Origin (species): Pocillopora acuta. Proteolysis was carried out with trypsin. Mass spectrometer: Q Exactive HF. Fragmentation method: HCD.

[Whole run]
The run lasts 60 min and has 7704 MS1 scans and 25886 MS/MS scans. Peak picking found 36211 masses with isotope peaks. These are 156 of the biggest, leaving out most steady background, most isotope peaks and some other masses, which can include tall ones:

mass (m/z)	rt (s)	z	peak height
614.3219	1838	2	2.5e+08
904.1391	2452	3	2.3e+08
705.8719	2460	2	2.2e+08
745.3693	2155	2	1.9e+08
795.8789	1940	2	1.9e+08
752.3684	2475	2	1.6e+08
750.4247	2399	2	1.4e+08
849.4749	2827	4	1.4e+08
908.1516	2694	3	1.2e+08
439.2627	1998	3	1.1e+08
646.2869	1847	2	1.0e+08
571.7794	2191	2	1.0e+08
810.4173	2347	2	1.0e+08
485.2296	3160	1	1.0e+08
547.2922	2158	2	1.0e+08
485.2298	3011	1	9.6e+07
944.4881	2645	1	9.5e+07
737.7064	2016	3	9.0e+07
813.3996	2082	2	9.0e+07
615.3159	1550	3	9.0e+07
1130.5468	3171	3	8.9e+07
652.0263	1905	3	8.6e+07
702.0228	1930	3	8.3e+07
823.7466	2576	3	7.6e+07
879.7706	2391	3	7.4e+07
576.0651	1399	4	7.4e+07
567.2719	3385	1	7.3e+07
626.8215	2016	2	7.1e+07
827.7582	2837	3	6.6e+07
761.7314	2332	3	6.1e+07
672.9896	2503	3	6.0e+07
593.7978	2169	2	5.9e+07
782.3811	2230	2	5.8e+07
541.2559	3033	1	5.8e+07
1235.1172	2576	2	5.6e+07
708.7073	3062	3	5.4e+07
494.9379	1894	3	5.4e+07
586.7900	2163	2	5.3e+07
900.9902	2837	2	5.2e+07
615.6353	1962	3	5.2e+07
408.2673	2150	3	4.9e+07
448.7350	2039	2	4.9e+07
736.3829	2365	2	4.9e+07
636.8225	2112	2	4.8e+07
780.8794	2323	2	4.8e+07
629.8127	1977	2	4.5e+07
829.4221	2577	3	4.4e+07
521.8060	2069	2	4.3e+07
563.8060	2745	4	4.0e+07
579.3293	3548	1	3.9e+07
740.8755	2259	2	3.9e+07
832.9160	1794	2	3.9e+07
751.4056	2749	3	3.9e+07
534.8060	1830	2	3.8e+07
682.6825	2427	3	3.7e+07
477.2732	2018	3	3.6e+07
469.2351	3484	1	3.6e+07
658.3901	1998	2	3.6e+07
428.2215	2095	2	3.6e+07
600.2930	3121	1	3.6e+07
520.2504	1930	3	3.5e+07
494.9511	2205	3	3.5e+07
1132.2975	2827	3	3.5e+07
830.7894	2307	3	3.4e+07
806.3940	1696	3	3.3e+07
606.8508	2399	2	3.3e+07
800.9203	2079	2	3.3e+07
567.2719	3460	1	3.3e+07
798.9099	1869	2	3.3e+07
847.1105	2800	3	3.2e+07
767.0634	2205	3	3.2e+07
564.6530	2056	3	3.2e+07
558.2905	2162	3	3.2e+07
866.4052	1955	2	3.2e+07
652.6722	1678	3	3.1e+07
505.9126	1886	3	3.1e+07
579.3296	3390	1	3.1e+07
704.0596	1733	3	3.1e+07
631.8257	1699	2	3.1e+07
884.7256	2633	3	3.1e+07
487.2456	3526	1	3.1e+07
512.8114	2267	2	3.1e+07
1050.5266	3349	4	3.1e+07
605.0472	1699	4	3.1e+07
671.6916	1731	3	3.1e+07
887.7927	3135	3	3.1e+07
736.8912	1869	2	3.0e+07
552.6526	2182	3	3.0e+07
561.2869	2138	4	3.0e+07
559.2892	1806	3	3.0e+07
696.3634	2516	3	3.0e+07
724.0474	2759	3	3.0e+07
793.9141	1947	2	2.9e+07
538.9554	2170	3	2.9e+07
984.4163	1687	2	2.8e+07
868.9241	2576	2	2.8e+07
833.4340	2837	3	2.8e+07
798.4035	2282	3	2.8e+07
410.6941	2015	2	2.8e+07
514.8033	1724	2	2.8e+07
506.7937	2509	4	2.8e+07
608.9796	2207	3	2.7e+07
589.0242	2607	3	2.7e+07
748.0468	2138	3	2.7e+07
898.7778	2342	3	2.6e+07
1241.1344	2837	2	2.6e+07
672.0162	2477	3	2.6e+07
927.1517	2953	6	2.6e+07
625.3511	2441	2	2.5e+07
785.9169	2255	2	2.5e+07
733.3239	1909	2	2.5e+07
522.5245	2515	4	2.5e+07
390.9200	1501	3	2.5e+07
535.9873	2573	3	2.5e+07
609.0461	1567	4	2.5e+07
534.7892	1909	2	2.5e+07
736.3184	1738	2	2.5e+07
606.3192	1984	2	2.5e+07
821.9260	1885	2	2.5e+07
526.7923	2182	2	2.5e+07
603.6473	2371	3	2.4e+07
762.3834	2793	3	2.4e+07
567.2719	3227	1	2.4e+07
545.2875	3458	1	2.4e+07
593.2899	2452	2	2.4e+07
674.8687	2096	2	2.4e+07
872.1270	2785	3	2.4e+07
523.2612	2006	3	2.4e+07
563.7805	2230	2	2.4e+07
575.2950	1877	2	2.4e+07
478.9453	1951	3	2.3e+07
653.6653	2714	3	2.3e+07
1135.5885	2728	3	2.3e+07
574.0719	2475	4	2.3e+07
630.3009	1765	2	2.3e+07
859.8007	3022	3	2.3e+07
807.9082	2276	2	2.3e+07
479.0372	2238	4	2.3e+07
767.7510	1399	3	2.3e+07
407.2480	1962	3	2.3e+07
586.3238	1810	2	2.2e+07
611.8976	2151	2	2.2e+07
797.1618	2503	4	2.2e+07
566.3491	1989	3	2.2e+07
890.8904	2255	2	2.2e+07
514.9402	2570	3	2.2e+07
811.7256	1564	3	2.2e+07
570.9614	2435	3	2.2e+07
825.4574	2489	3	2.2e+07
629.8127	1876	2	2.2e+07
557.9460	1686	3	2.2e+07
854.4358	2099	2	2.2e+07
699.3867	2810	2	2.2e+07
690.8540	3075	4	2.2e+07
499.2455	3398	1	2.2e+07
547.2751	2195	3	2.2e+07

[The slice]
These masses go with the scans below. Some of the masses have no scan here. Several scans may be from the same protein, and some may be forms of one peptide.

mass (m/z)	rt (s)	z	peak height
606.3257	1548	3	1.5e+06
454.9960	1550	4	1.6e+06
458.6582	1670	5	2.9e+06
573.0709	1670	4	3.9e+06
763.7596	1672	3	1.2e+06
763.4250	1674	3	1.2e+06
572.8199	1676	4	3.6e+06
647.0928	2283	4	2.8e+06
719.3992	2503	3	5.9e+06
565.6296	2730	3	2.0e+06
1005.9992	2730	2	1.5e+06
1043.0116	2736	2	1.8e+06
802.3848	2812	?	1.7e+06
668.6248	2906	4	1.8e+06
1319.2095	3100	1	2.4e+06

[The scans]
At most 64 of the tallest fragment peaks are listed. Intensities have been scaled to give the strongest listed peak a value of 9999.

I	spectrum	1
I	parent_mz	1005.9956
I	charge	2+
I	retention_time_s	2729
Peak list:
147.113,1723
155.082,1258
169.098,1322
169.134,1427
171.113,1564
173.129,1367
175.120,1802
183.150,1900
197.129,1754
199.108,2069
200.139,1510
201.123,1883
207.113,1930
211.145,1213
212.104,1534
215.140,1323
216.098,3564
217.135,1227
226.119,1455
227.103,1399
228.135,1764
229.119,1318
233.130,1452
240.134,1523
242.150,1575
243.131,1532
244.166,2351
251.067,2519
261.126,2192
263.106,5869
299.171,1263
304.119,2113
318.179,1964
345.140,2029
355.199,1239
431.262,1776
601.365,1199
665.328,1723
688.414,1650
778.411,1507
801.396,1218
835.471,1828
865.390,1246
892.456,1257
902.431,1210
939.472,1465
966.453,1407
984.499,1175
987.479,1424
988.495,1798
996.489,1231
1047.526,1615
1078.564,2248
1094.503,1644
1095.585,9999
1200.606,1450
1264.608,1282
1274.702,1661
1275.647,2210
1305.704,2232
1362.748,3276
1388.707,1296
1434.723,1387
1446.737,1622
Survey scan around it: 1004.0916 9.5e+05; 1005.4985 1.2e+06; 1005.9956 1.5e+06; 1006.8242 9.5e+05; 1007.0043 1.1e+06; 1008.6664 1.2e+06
Peptide matches:
  SFDNGGAGPIPYFSGIINGK, probable
Annotated peaks: 1095.585 (y10); 1362.748 (y13); 1078.564 (y10-NH3); 1305.704 (y12); 318.179 (y3); 207.113 (a2); 835.471 (y8); 431.262 (y4); 147.113 (y1); 665.328 (internal-PYFSGI); 226.119 (internal-AGP); 601.365 (y6)

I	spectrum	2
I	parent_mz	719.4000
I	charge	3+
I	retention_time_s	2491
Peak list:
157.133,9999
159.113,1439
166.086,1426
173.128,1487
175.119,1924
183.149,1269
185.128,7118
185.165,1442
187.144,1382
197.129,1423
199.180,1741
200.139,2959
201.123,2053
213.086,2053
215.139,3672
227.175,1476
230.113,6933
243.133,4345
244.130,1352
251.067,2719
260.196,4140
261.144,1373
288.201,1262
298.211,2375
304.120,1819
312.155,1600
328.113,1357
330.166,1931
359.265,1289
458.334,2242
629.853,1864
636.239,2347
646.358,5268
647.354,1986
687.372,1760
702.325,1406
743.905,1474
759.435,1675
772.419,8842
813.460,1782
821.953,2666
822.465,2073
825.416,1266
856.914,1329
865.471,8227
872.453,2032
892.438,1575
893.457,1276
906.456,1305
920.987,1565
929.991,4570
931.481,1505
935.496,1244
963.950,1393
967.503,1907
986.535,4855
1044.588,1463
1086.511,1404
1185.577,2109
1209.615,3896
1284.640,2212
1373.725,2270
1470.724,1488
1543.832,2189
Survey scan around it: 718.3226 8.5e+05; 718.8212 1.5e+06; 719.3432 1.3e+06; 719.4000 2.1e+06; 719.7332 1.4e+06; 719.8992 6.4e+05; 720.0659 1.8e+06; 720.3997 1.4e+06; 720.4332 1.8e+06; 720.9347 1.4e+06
Peptide matches:
  AILESVGIDVDSDRLDVVIK, confident
Annotated peaks: 157.133 (a2); 772.419 (y14++); 865.471 (y16++); 185.128 (b2); 986.535 (y18++); 929.991 (y17++); 243.133 (internal-LE); 260.196 (y2); 215.139 (internal-LE-CO); 821.953 (y15++); 298.211 (b3); 1373.725 (y12); 458.334 (y4); 1543.832 (y14); 330.166 (internal-LES); 629.853 (y11++); 687.372 (y12++); 199.180 (internal-IL-CO); 312.155 (internal-LES-H2O); 920.987 (y17-H2O++); 227.175 (internal-IL); 743.905 (y13++); 244.130 (internal-SVG); 359.265 (y3)

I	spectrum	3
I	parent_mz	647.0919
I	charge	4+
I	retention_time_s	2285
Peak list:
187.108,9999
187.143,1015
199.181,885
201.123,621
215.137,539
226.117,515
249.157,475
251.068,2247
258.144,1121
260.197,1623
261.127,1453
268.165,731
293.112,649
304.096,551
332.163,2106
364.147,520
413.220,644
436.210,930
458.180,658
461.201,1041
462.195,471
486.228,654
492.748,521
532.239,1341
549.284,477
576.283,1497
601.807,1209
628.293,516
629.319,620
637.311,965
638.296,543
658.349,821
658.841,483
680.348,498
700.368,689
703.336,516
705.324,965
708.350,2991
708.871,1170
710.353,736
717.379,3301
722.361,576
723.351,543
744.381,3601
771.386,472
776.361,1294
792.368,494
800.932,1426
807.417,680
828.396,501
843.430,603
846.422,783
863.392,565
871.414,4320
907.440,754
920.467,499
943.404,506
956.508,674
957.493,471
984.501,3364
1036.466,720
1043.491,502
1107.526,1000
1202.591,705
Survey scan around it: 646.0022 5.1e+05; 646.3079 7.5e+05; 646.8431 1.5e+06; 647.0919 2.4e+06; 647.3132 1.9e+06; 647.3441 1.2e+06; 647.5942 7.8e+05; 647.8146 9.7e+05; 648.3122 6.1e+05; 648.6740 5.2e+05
Peptide matches:
  M[Oxidation]RYVAAYLLATLGGNKEPSASDIK isolated at M+1, probable
Annotated peaks: 871.414 (b7); 744.381 (y15++); 984.501 (b8); 717.379 (y7); 708.350 (b6); 260.197 (y2); 800.932 (y16++); 601.807 (y12++); 708.871 (y14++); 258.144 (y5-H2O++); 187.143 (internal-TL-CO); 637.311 (b5); 436.210 (b7++); 658.349 (y13++); 846.422 (y8); 1202.591 (y12); 700.368 (y14-NH3++); 807.417 (b7-CH4SO); 956.508 (y9-H2O); 215.137 (internal-TL); 492.748 (b8++); 957.493 (y9-NH3)

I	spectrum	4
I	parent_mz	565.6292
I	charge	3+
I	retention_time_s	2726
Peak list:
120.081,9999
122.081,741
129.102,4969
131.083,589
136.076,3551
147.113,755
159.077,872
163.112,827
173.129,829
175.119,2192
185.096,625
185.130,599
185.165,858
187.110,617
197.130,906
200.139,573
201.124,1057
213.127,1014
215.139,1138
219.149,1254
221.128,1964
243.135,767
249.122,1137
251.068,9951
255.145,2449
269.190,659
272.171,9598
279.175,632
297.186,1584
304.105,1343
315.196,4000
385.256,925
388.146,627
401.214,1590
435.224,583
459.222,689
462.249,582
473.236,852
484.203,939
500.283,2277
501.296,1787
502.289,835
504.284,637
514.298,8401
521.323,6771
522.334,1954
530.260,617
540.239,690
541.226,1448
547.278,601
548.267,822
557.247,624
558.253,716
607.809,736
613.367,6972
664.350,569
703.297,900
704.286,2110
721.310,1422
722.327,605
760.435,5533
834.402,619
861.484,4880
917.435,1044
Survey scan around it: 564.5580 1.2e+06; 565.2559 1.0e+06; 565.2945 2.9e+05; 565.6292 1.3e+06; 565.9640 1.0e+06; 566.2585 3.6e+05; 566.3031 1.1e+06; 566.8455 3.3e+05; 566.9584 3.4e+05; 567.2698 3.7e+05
Peptide matches:
  TGDNIGYITFVLEPR, confident
Annotated peaks: 120.081 (imm. F); 272.171 (y2); 514.298 (y4); 613.367 (y5); 760.435 (y6); 861.484 (y7); 136.076 (imm. Y); 255.145 (y2-NH3); 175.119 (y1); 704.286 (b7-NH3); 221.128 (internal-TF-CO); 401.214 (y3); 541.226 (b6-NH3); 721.310 (b7); 215.139 (internal-IT); 249.122 (internal-TF); 917.435 (b9-H2O); 484.203 (b5-NH3); 197.130 (internal-IT-H2O); 159.077 (b2); 243.135 (internal-LE); 558.253 (b6); 540.239 (b6-H2O); 388.146 (b4); 834.402 (b8); 530.260 (a6); 131.083 (a2); 435.224 (internal-GYIT)

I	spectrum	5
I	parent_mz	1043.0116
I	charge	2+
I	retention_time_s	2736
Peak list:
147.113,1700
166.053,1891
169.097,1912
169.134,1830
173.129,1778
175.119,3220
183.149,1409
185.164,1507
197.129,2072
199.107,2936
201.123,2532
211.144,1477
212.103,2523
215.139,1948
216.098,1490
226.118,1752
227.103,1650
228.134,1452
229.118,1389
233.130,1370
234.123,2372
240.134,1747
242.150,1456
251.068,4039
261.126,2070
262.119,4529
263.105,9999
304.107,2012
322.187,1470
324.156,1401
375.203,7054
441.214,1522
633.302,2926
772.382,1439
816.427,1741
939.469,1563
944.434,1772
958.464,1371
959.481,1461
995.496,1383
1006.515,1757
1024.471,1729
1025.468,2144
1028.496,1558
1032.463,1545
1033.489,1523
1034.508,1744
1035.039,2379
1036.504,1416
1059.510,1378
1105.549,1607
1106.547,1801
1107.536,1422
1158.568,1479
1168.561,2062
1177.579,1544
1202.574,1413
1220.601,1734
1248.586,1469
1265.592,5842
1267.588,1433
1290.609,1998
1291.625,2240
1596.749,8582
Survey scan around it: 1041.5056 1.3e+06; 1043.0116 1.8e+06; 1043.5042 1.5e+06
Peptide matches:
  NFILPSFPPQTQYNDFR isolated at M+1, probable
Annotated peaks: 1596.749 (y13); 375.203 (b3); 1265.592 (y10); 262.119 (b2); 175.119 (y1); 633.302 (y10++); 234.123 (a2); 322.187 (y2)

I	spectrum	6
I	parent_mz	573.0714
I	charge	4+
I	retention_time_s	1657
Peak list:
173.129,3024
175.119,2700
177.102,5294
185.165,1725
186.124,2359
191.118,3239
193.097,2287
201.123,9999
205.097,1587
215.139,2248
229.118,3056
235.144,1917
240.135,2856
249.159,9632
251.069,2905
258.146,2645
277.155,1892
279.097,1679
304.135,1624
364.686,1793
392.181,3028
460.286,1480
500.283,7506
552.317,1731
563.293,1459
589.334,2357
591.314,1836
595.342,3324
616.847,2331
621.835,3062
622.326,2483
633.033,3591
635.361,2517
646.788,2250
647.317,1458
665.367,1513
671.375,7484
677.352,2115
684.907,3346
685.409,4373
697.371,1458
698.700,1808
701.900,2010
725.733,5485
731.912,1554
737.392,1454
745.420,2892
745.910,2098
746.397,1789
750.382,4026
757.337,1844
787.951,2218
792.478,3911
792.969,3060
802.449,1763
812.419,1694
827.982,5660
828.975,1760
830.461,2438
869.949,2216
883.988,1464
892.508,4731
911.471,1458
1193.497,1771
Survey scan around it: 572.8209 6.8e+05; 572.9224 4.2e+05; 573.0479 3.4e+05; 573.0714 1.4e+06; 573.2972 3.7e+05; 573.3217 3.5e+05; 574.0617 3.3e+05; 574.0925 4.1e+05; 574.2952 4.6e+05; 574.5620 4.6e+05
Peptide matches:
  LYDIEASKVNTLIRPDGQKK isolated at M+1, probable
Annotated peaks: 249.159 (a2); 671.375 (y18+++); 827.982 (y15++); 725.733 (y19+++); 892.508 (y16++); 685.409 (y12++ isotope); 792.478 (y14++); 633.033 (y17+++); 684.907 (y12++); 595.342 (y16+++); 392.181 (b3); 635.361 (y11++); 277.155 (b2); 552.317 (y15+++); 665.367 (b12-H2O++); 460.286 (y4); 883.988 (y16-NH3++)

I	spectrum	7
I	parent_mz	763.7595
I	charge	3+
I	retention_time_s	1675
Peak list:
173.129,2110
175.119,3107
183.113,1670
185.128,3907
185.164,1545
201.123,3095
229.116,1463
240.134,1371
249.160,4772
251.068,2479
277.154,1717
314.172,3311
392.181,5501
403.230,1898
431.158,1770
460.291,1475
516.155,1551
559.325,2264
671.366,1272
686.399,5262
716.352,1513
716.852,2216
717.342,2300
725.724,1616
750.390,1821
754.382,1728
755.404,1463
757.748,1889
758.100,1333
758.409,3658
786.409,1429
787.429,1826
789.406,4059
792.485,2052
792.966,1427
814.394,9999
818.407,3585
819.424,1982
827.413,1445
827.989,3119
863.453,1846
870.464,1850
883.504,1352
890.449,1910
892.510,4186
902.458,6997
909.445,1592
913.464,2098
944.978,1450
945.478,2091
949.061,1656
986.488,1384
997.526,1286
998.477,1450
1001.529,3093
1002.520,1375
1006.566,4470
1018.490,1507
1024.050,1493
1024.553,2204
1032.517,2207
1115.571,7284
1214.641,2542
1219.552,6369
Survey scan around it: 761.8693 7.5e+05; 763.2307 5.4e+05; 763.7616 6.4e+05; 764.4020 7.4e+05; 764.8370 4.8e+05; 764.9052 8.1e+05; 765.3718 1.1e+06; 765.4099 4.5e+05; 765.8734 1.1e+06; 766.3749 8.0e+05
Peptide matches:
  LYDIEASKVNTLIRPDGQKK isolated at M+1, probable
Annotated peaks: 1115.571 (b10-H2O); 392.181 (b3); 249.160 (a2); 1006.566 (y18++); 892.510 (y16++); 314.172 (internal-IEA); 827.989 (y15++); 1001.529 (b9-H2O); 757.748 (precursor-NH3+++); 277.154 (b2); 949.061 (y17++); 460.291 (y4); 1002.520 (b9-NH3); 883.504 (y16-H2O++)

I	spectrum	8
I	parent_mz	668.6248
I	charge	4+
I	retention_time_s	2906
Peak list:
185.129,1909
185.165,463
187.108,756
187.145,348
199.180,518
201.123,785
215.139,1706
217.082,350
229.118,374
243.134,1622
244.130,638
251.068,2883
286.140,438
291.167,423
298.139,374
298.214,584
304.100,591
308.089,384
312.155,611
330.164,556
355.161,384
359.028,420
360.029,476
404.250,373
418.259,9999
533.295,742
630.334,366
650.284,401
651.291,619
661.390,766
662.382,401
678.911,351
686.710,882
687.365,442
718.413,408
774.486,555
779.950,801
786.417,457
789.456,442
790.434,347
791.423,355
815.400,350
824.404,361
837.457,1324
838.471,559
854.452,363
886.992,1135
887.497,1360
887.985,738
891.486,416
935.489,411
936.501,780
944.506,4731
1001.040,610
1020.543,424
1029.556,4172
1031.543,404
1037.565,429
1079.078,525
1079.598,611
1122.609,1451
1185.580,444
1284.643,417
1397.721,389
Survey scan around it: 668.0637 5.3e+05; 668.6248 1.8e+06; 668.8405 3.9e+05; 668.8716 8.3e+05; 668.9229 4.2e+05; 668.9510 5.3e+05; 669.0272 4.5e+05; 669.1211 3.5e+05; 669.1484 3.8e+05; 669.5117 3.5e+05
Peptide matches:
  AILESVGIDVDSDRLDVVIKELSGK isolated at M+1, confident
Annotated peaks: 944.506 (y17++); 1029.556 (y19++); 185.129 (b2); 1122.609 (y21++); 887.497 (y16++ isotope); 837.457 (y15++); 886.992 (y16++); 686.710 (y19+++); 779.950 (y14++); 661.390 (y6); 187.108 (y2-NH3); 533.295 (y5); 244.130 (internal-SVG); 312.155 (internal-LES-H2O); 1001.040 (y18++); 298.214 (b3); 330.164 (internal-LES); 1079.078 (y20++); 286.140 (internal-GID); 1020.543 (y19-H2O++); 291.167 (y3); 935.489 (y17-H2O++); 404.250 (y4); 678.911 (y12++)

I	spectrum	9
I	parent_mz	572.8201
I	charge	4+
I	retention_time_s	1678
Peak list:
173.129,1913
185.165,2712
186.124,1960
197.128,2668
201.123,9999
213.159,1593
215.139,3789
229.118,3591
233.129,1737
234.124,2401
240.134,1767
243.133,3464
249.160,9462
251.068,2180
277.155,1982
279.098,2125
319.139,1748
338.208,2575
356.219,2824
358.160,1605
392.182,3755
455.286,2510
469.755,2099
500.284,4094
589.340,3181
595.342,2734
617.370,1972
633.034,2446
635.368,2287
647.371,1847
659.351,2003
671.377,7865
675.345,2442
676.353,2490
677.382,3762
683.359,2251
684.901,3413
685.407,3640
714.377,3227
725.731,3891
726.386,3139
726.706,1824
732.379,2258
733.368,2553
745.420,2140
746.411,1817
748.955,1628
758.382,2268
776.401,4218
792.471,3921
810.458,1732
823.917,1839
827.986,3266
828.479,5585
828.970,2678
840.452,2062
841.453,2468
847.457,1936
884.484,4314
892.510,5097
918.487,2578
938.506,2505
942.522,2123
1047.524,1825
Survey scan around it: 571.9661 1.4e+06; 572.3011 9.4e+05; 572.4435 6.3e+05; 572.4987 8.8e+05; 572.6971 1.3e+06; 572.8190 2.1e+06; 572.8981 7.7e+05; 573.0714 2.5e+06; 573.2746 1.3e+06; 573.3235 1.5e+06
Peptide matches:
  LYDIEASKVNTLIRPDGQKK, confident
Annotated peaks: 249.160 (a2); 671.377 (y18+++); 828.479 (y7); 892.510 (y16++); 792.471 (y14++); 725.731 (y19+++); 392.182 (b3); 685.407 (y12++ isotope); 684.901 (y12++); 827.986 (y15++); 595.342 (y16+++); 633.034 (y17+++); 635.368 (y11++); 277.155 (b2); 810.458 (y7-H2O); 748.955 (y13++); 358.160 (internal-DIE)

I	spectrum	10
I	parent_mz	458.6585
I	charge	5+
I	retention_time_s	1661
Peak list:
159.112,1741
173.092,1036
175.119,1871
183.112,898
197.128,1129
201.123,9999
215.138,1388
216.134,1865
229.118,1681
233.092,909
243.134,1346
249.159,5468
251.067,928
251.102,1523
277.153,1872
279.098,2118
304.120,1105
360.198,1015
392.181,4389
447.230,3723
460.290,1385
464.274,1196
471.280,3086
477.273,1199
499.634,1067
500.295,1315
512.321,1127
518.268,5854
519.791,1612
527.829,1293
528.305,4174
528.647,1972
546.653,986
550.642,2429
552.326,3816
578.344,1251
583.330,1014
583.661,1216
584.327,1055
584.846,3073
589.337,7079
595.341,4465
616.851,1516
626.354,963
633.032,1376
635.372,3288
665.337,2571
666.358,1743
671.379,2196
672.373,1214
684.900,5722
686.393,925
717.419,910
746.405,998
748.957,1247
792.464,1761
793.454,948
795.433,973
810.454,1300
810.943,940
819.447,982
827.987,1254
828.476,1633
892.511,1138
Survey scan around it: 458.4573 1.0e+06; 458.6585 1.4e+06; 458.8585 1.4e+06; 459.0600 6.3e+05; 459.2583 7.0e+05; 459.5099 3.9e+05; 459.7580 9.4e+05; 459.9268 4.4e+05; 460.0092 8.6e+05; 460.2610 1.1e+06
Peptide matches:
  LYDIEASKVNTLIRPDGQKK isolated at M+1, confident
Annotated peaks: 684.900 (y12++); 249.159 (a2); 595.341 (y16+++); 392.181 (b3); 552.326 (y15+++); 635.372 (y11++); 471.280 (y8++); 671.379 (y18+++); 528.647 (y14+++); 277.153 (b2); 792.464 (y14++); 828.476 (y7); 460.290 (y4); 633.032 (y17+++); 810.454 (y7-H2O); 527.829 (y9++); 827.987 (y15++); 578.344 (y10++); 748.957 (y13++); 672.373 (y6); 892.511 (y16++); 499.634 (y13+++); 626.354 (y11-H2O++)

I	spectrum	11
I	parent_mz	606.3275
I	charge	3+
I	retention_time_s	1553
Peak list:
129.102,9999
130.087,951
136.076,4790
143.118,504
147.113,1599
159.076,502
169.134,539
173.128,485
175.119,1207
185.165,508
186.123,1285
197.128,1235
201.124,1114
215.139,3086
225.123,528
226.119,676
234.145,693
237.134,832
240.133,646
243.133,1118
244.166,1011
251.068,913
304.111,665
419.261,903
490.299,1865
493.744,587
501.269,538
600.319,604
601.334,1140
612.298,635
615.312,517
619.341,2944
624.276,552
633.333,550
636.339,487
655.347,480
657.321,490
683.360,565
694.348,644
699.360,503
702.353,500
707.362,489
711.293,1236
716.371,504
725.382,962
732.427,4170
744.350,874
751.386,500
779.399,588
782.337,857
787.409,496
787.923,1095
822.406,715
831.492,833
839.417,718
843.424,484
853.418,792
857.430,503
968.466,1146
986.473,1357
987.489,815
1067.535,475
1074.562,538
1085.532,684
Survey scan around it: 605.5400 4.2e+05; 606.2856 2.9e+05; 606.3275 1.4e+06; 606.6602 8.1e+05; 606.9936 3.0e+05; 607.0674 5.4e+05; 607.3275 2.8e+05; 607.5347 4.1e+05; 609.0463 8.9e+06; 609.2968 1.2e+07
Peptide matches:
  ELSGKDINEVIEAGKSK, confident
Annotated peaks: 129.102 (y1-H2O); 732.427 (y7); 215.139 (a2); 619.341 (y6); 490.299 (y5); 147.113 (y1); 986.473 (b9); 186.123 (internal-GK); 968.466 (b9-H2O); 601.334 (y6-H2O); 243.133 (b2); 201.124 (internal-LS); 787.923 (y15++); 725.382 (b7-H2O); 130.087 (y1-NH3); 419.261 (y4); 831.492 (y8); 839.417 (b8-H2O); 234.145 (y2); 1085.532 (b10); 612.298 (b6-H2O); 600.319 (precursor-H2O+++); 779.399 (y15-NH3++); 493.744 (b9++); 225.123 (b2-H2O); 857.430 (b8); 173.128 (internal-LS-CO); 1067.535 (b10-H2O)

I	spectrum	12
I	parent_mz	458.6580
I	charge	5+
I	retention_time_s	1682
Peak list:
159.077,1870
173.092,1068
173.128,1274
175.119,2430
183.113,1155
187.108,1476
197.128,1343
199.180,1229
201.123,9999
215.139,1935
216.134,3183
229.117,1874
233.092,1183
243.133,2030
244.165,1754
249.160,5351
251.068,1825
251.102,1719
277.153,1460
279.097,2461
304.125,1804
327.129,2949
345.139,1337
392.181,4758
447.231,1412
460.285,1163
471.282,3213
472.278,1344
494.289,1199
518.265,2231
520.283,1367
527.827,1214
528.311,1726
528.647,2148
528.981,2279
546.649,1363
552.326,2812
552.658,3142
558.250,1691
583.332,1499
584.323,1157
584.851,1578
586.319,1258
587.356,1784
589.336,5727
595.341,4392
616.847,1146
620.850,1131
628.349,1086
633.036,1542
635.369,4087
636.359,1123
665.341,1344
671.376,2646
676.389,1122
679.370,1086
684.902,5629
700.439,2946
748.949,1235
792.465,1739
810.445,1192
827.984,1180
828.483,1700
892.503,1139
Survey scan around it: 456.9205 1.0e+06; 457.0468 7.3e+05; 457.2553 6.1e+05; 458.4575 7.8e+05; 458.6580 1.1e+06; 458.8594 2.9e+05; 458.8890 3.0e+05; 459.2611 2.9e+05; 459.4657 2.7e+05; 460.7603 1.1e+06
Peptide matches:
  LYDIEASKVNTLIRPDGQKK isolated at M+1, confident
Annotated peaks: 684.902 (y12++); 249.160 (a2); 392.181 (b3); 595.341 (y16+++); 635.369 (y11++); 471.282 (y8++); 552.658 (y15+++ isotope); 552.326 (y15+++); 671.376 (y18+++); 528.981 (y14+++ isotope); 528.647 (y14+++); 792.465 (y14++); 828.483 (y15++ isotope); 633.036 (y17+++); 277.153 (b2); 748.949 (y13++); 527.827 (y9++); 827.984 (y15++); 460.285 (y4); 892.503 (y16++); 676.389 (y12-NH3++)

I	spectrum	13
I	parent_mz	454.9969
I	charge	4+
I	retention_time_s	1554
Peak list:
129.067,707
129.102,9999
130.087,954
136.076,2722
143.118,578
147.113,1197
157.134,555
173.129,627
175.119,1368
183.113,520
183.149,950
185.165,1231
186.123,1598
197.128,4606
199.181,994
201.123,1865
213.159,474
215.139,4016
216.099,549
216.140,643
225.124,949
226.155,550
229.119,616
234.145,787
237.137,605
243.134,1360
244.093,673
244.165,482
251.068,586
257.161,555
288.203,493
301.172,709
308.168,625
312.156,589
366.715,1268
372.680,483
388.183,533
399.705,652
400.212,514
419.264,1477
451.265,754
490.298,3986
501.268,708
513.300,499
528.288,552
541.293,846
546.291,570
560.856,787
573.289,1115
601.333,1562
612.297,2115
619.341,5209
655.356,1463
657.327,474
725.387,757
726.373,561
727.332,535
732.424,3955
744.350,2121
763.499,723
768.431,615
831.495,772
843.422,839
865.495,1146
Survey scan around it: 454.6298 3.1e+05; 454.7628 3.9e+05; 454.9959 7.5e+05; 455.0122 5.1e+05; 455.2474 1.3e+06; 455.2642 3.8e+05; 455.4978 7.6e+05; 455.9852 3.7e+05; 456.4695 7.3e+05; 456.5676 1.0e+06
Same neutral mass as scan 11, at another charge and at about the same time. The peaks in common include scan 11's b2, y1, y2, y4, y5, y6, y7 and y8.
Peptide matches:
  ELSGKDINEVIEAGKSK, confident
Annotated peaks: 129.102 (y1-H2O); 619.341 (y6); 215.139 (a2); 490.298 (y5); 732.424 (y7); 612.297 (b6-H2O); 601.333 (y6-H2O); 419.264 (y4); 243.134 (b2); 366.715 (y7++); 147.113 (y1); 130.087 (y1-NH3); 225.124 (b2-H2O); 234.145 (y2); 831.495 (y8); 725.387 (b7-H2O); 301.172 (y6-H2O++); 216.140 (a2 isotope); 237.137 (y5-NH3++); 312.156 (b3-H2O); 726.373 (b7-NH3); 257.161 (internal-AGK); 388.183 (internal-SGKD)

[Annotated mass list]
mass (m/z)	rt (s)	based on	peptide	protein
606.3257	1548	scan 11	ELSGKDINEVIEAGKSK	Large ribosomal subunit protein P2 (A0A3M6UKY9)
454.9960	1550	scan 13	ELSGKDINEVIEAGKSK	Large ribosomal subunit protein P2 (A0A3M6UKY9)
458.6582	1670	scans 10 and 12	LYDIEASKVNTLIRPDGQKK isolated at M+1	Large ribosomal subunit protein uL23 N-terminal domain-containing protein (A0A3M6V529)
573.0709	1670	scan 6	LYDIEASKVNTLIRPDGQKK isolated at M+1	Large ribosomal subunit protein uL23 N-terminal domain-containing protein (A0A3M6V529)
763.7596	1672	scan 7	LYDIEASKVNTLIRPDGQKK isolated at M+1	Large ribosomal subunit protein uL23 N-terminal domain-containing protein (A0A3M6V529)
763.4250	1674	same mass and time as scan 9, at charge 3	LYDIEASKVNTLIRPDGQKK	Large ribosomal subunit protein uL23 N-terminal domain-containing protein (A0A3M6V529)
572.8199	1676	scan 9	LYDIEASKVNTLIRPDGQKK	Large ribosomal subunit protein uL23 N-terminal domain-containing protein (A0A3M6V529)
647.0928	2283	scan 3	M[Oxidation]RYVAAYLLATLGGNKEPSASDIK isolated at M+1	Large ribosomal subunit protein P2 (A0A3M6UKY9)
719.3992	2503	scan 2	AILESVGIDVDSDRLDVVIK	Large ribosomal subunit protein P2 (A0A3M6UKY9)
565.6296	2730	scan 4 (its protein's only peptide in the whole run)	TGDNIGYITFVLEPR	Arp2/3 complex 34 kDa subunit (A0A3M6URT0) (rests on one peptide)
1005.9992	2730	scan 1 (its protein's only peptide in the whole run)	SFDNGGAGPIPYFSGIINGK	Uncharacterized protein (A0A3M6UYF1) (rests on one peptide)
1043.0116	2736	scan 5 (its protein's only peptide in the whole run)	NFILPSFPPQTQYNDFR isolated at M+1	Uncharacterized protein (A0A3M6UYF1) (rests on one peptide)
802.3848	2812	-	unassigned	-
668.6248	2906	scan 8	AILESVGIDVDSDRLDVVIKELSGK isolated at M+1	Large ribosomal subunit protein P2 (A0A3M6UKY9)
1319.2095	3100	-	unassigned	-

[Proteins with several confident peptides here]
- Scans 1 and 5: 2 peptides of Uncharacterized protein (pdam_00009522, A0A3M6UYF1, Pocillopora damicornis). These scans cover residues 919-938 and 1159-1175 of its 1363 residues.
- Scans 2, 3, 8, 11 and 13: 4 peptides of Large ribosomal subunit protein P2 (pdam_00016913, A0A3M6UKY9, Pocillopora damicornis). These scans cover residues 1-61 of its 115 residues.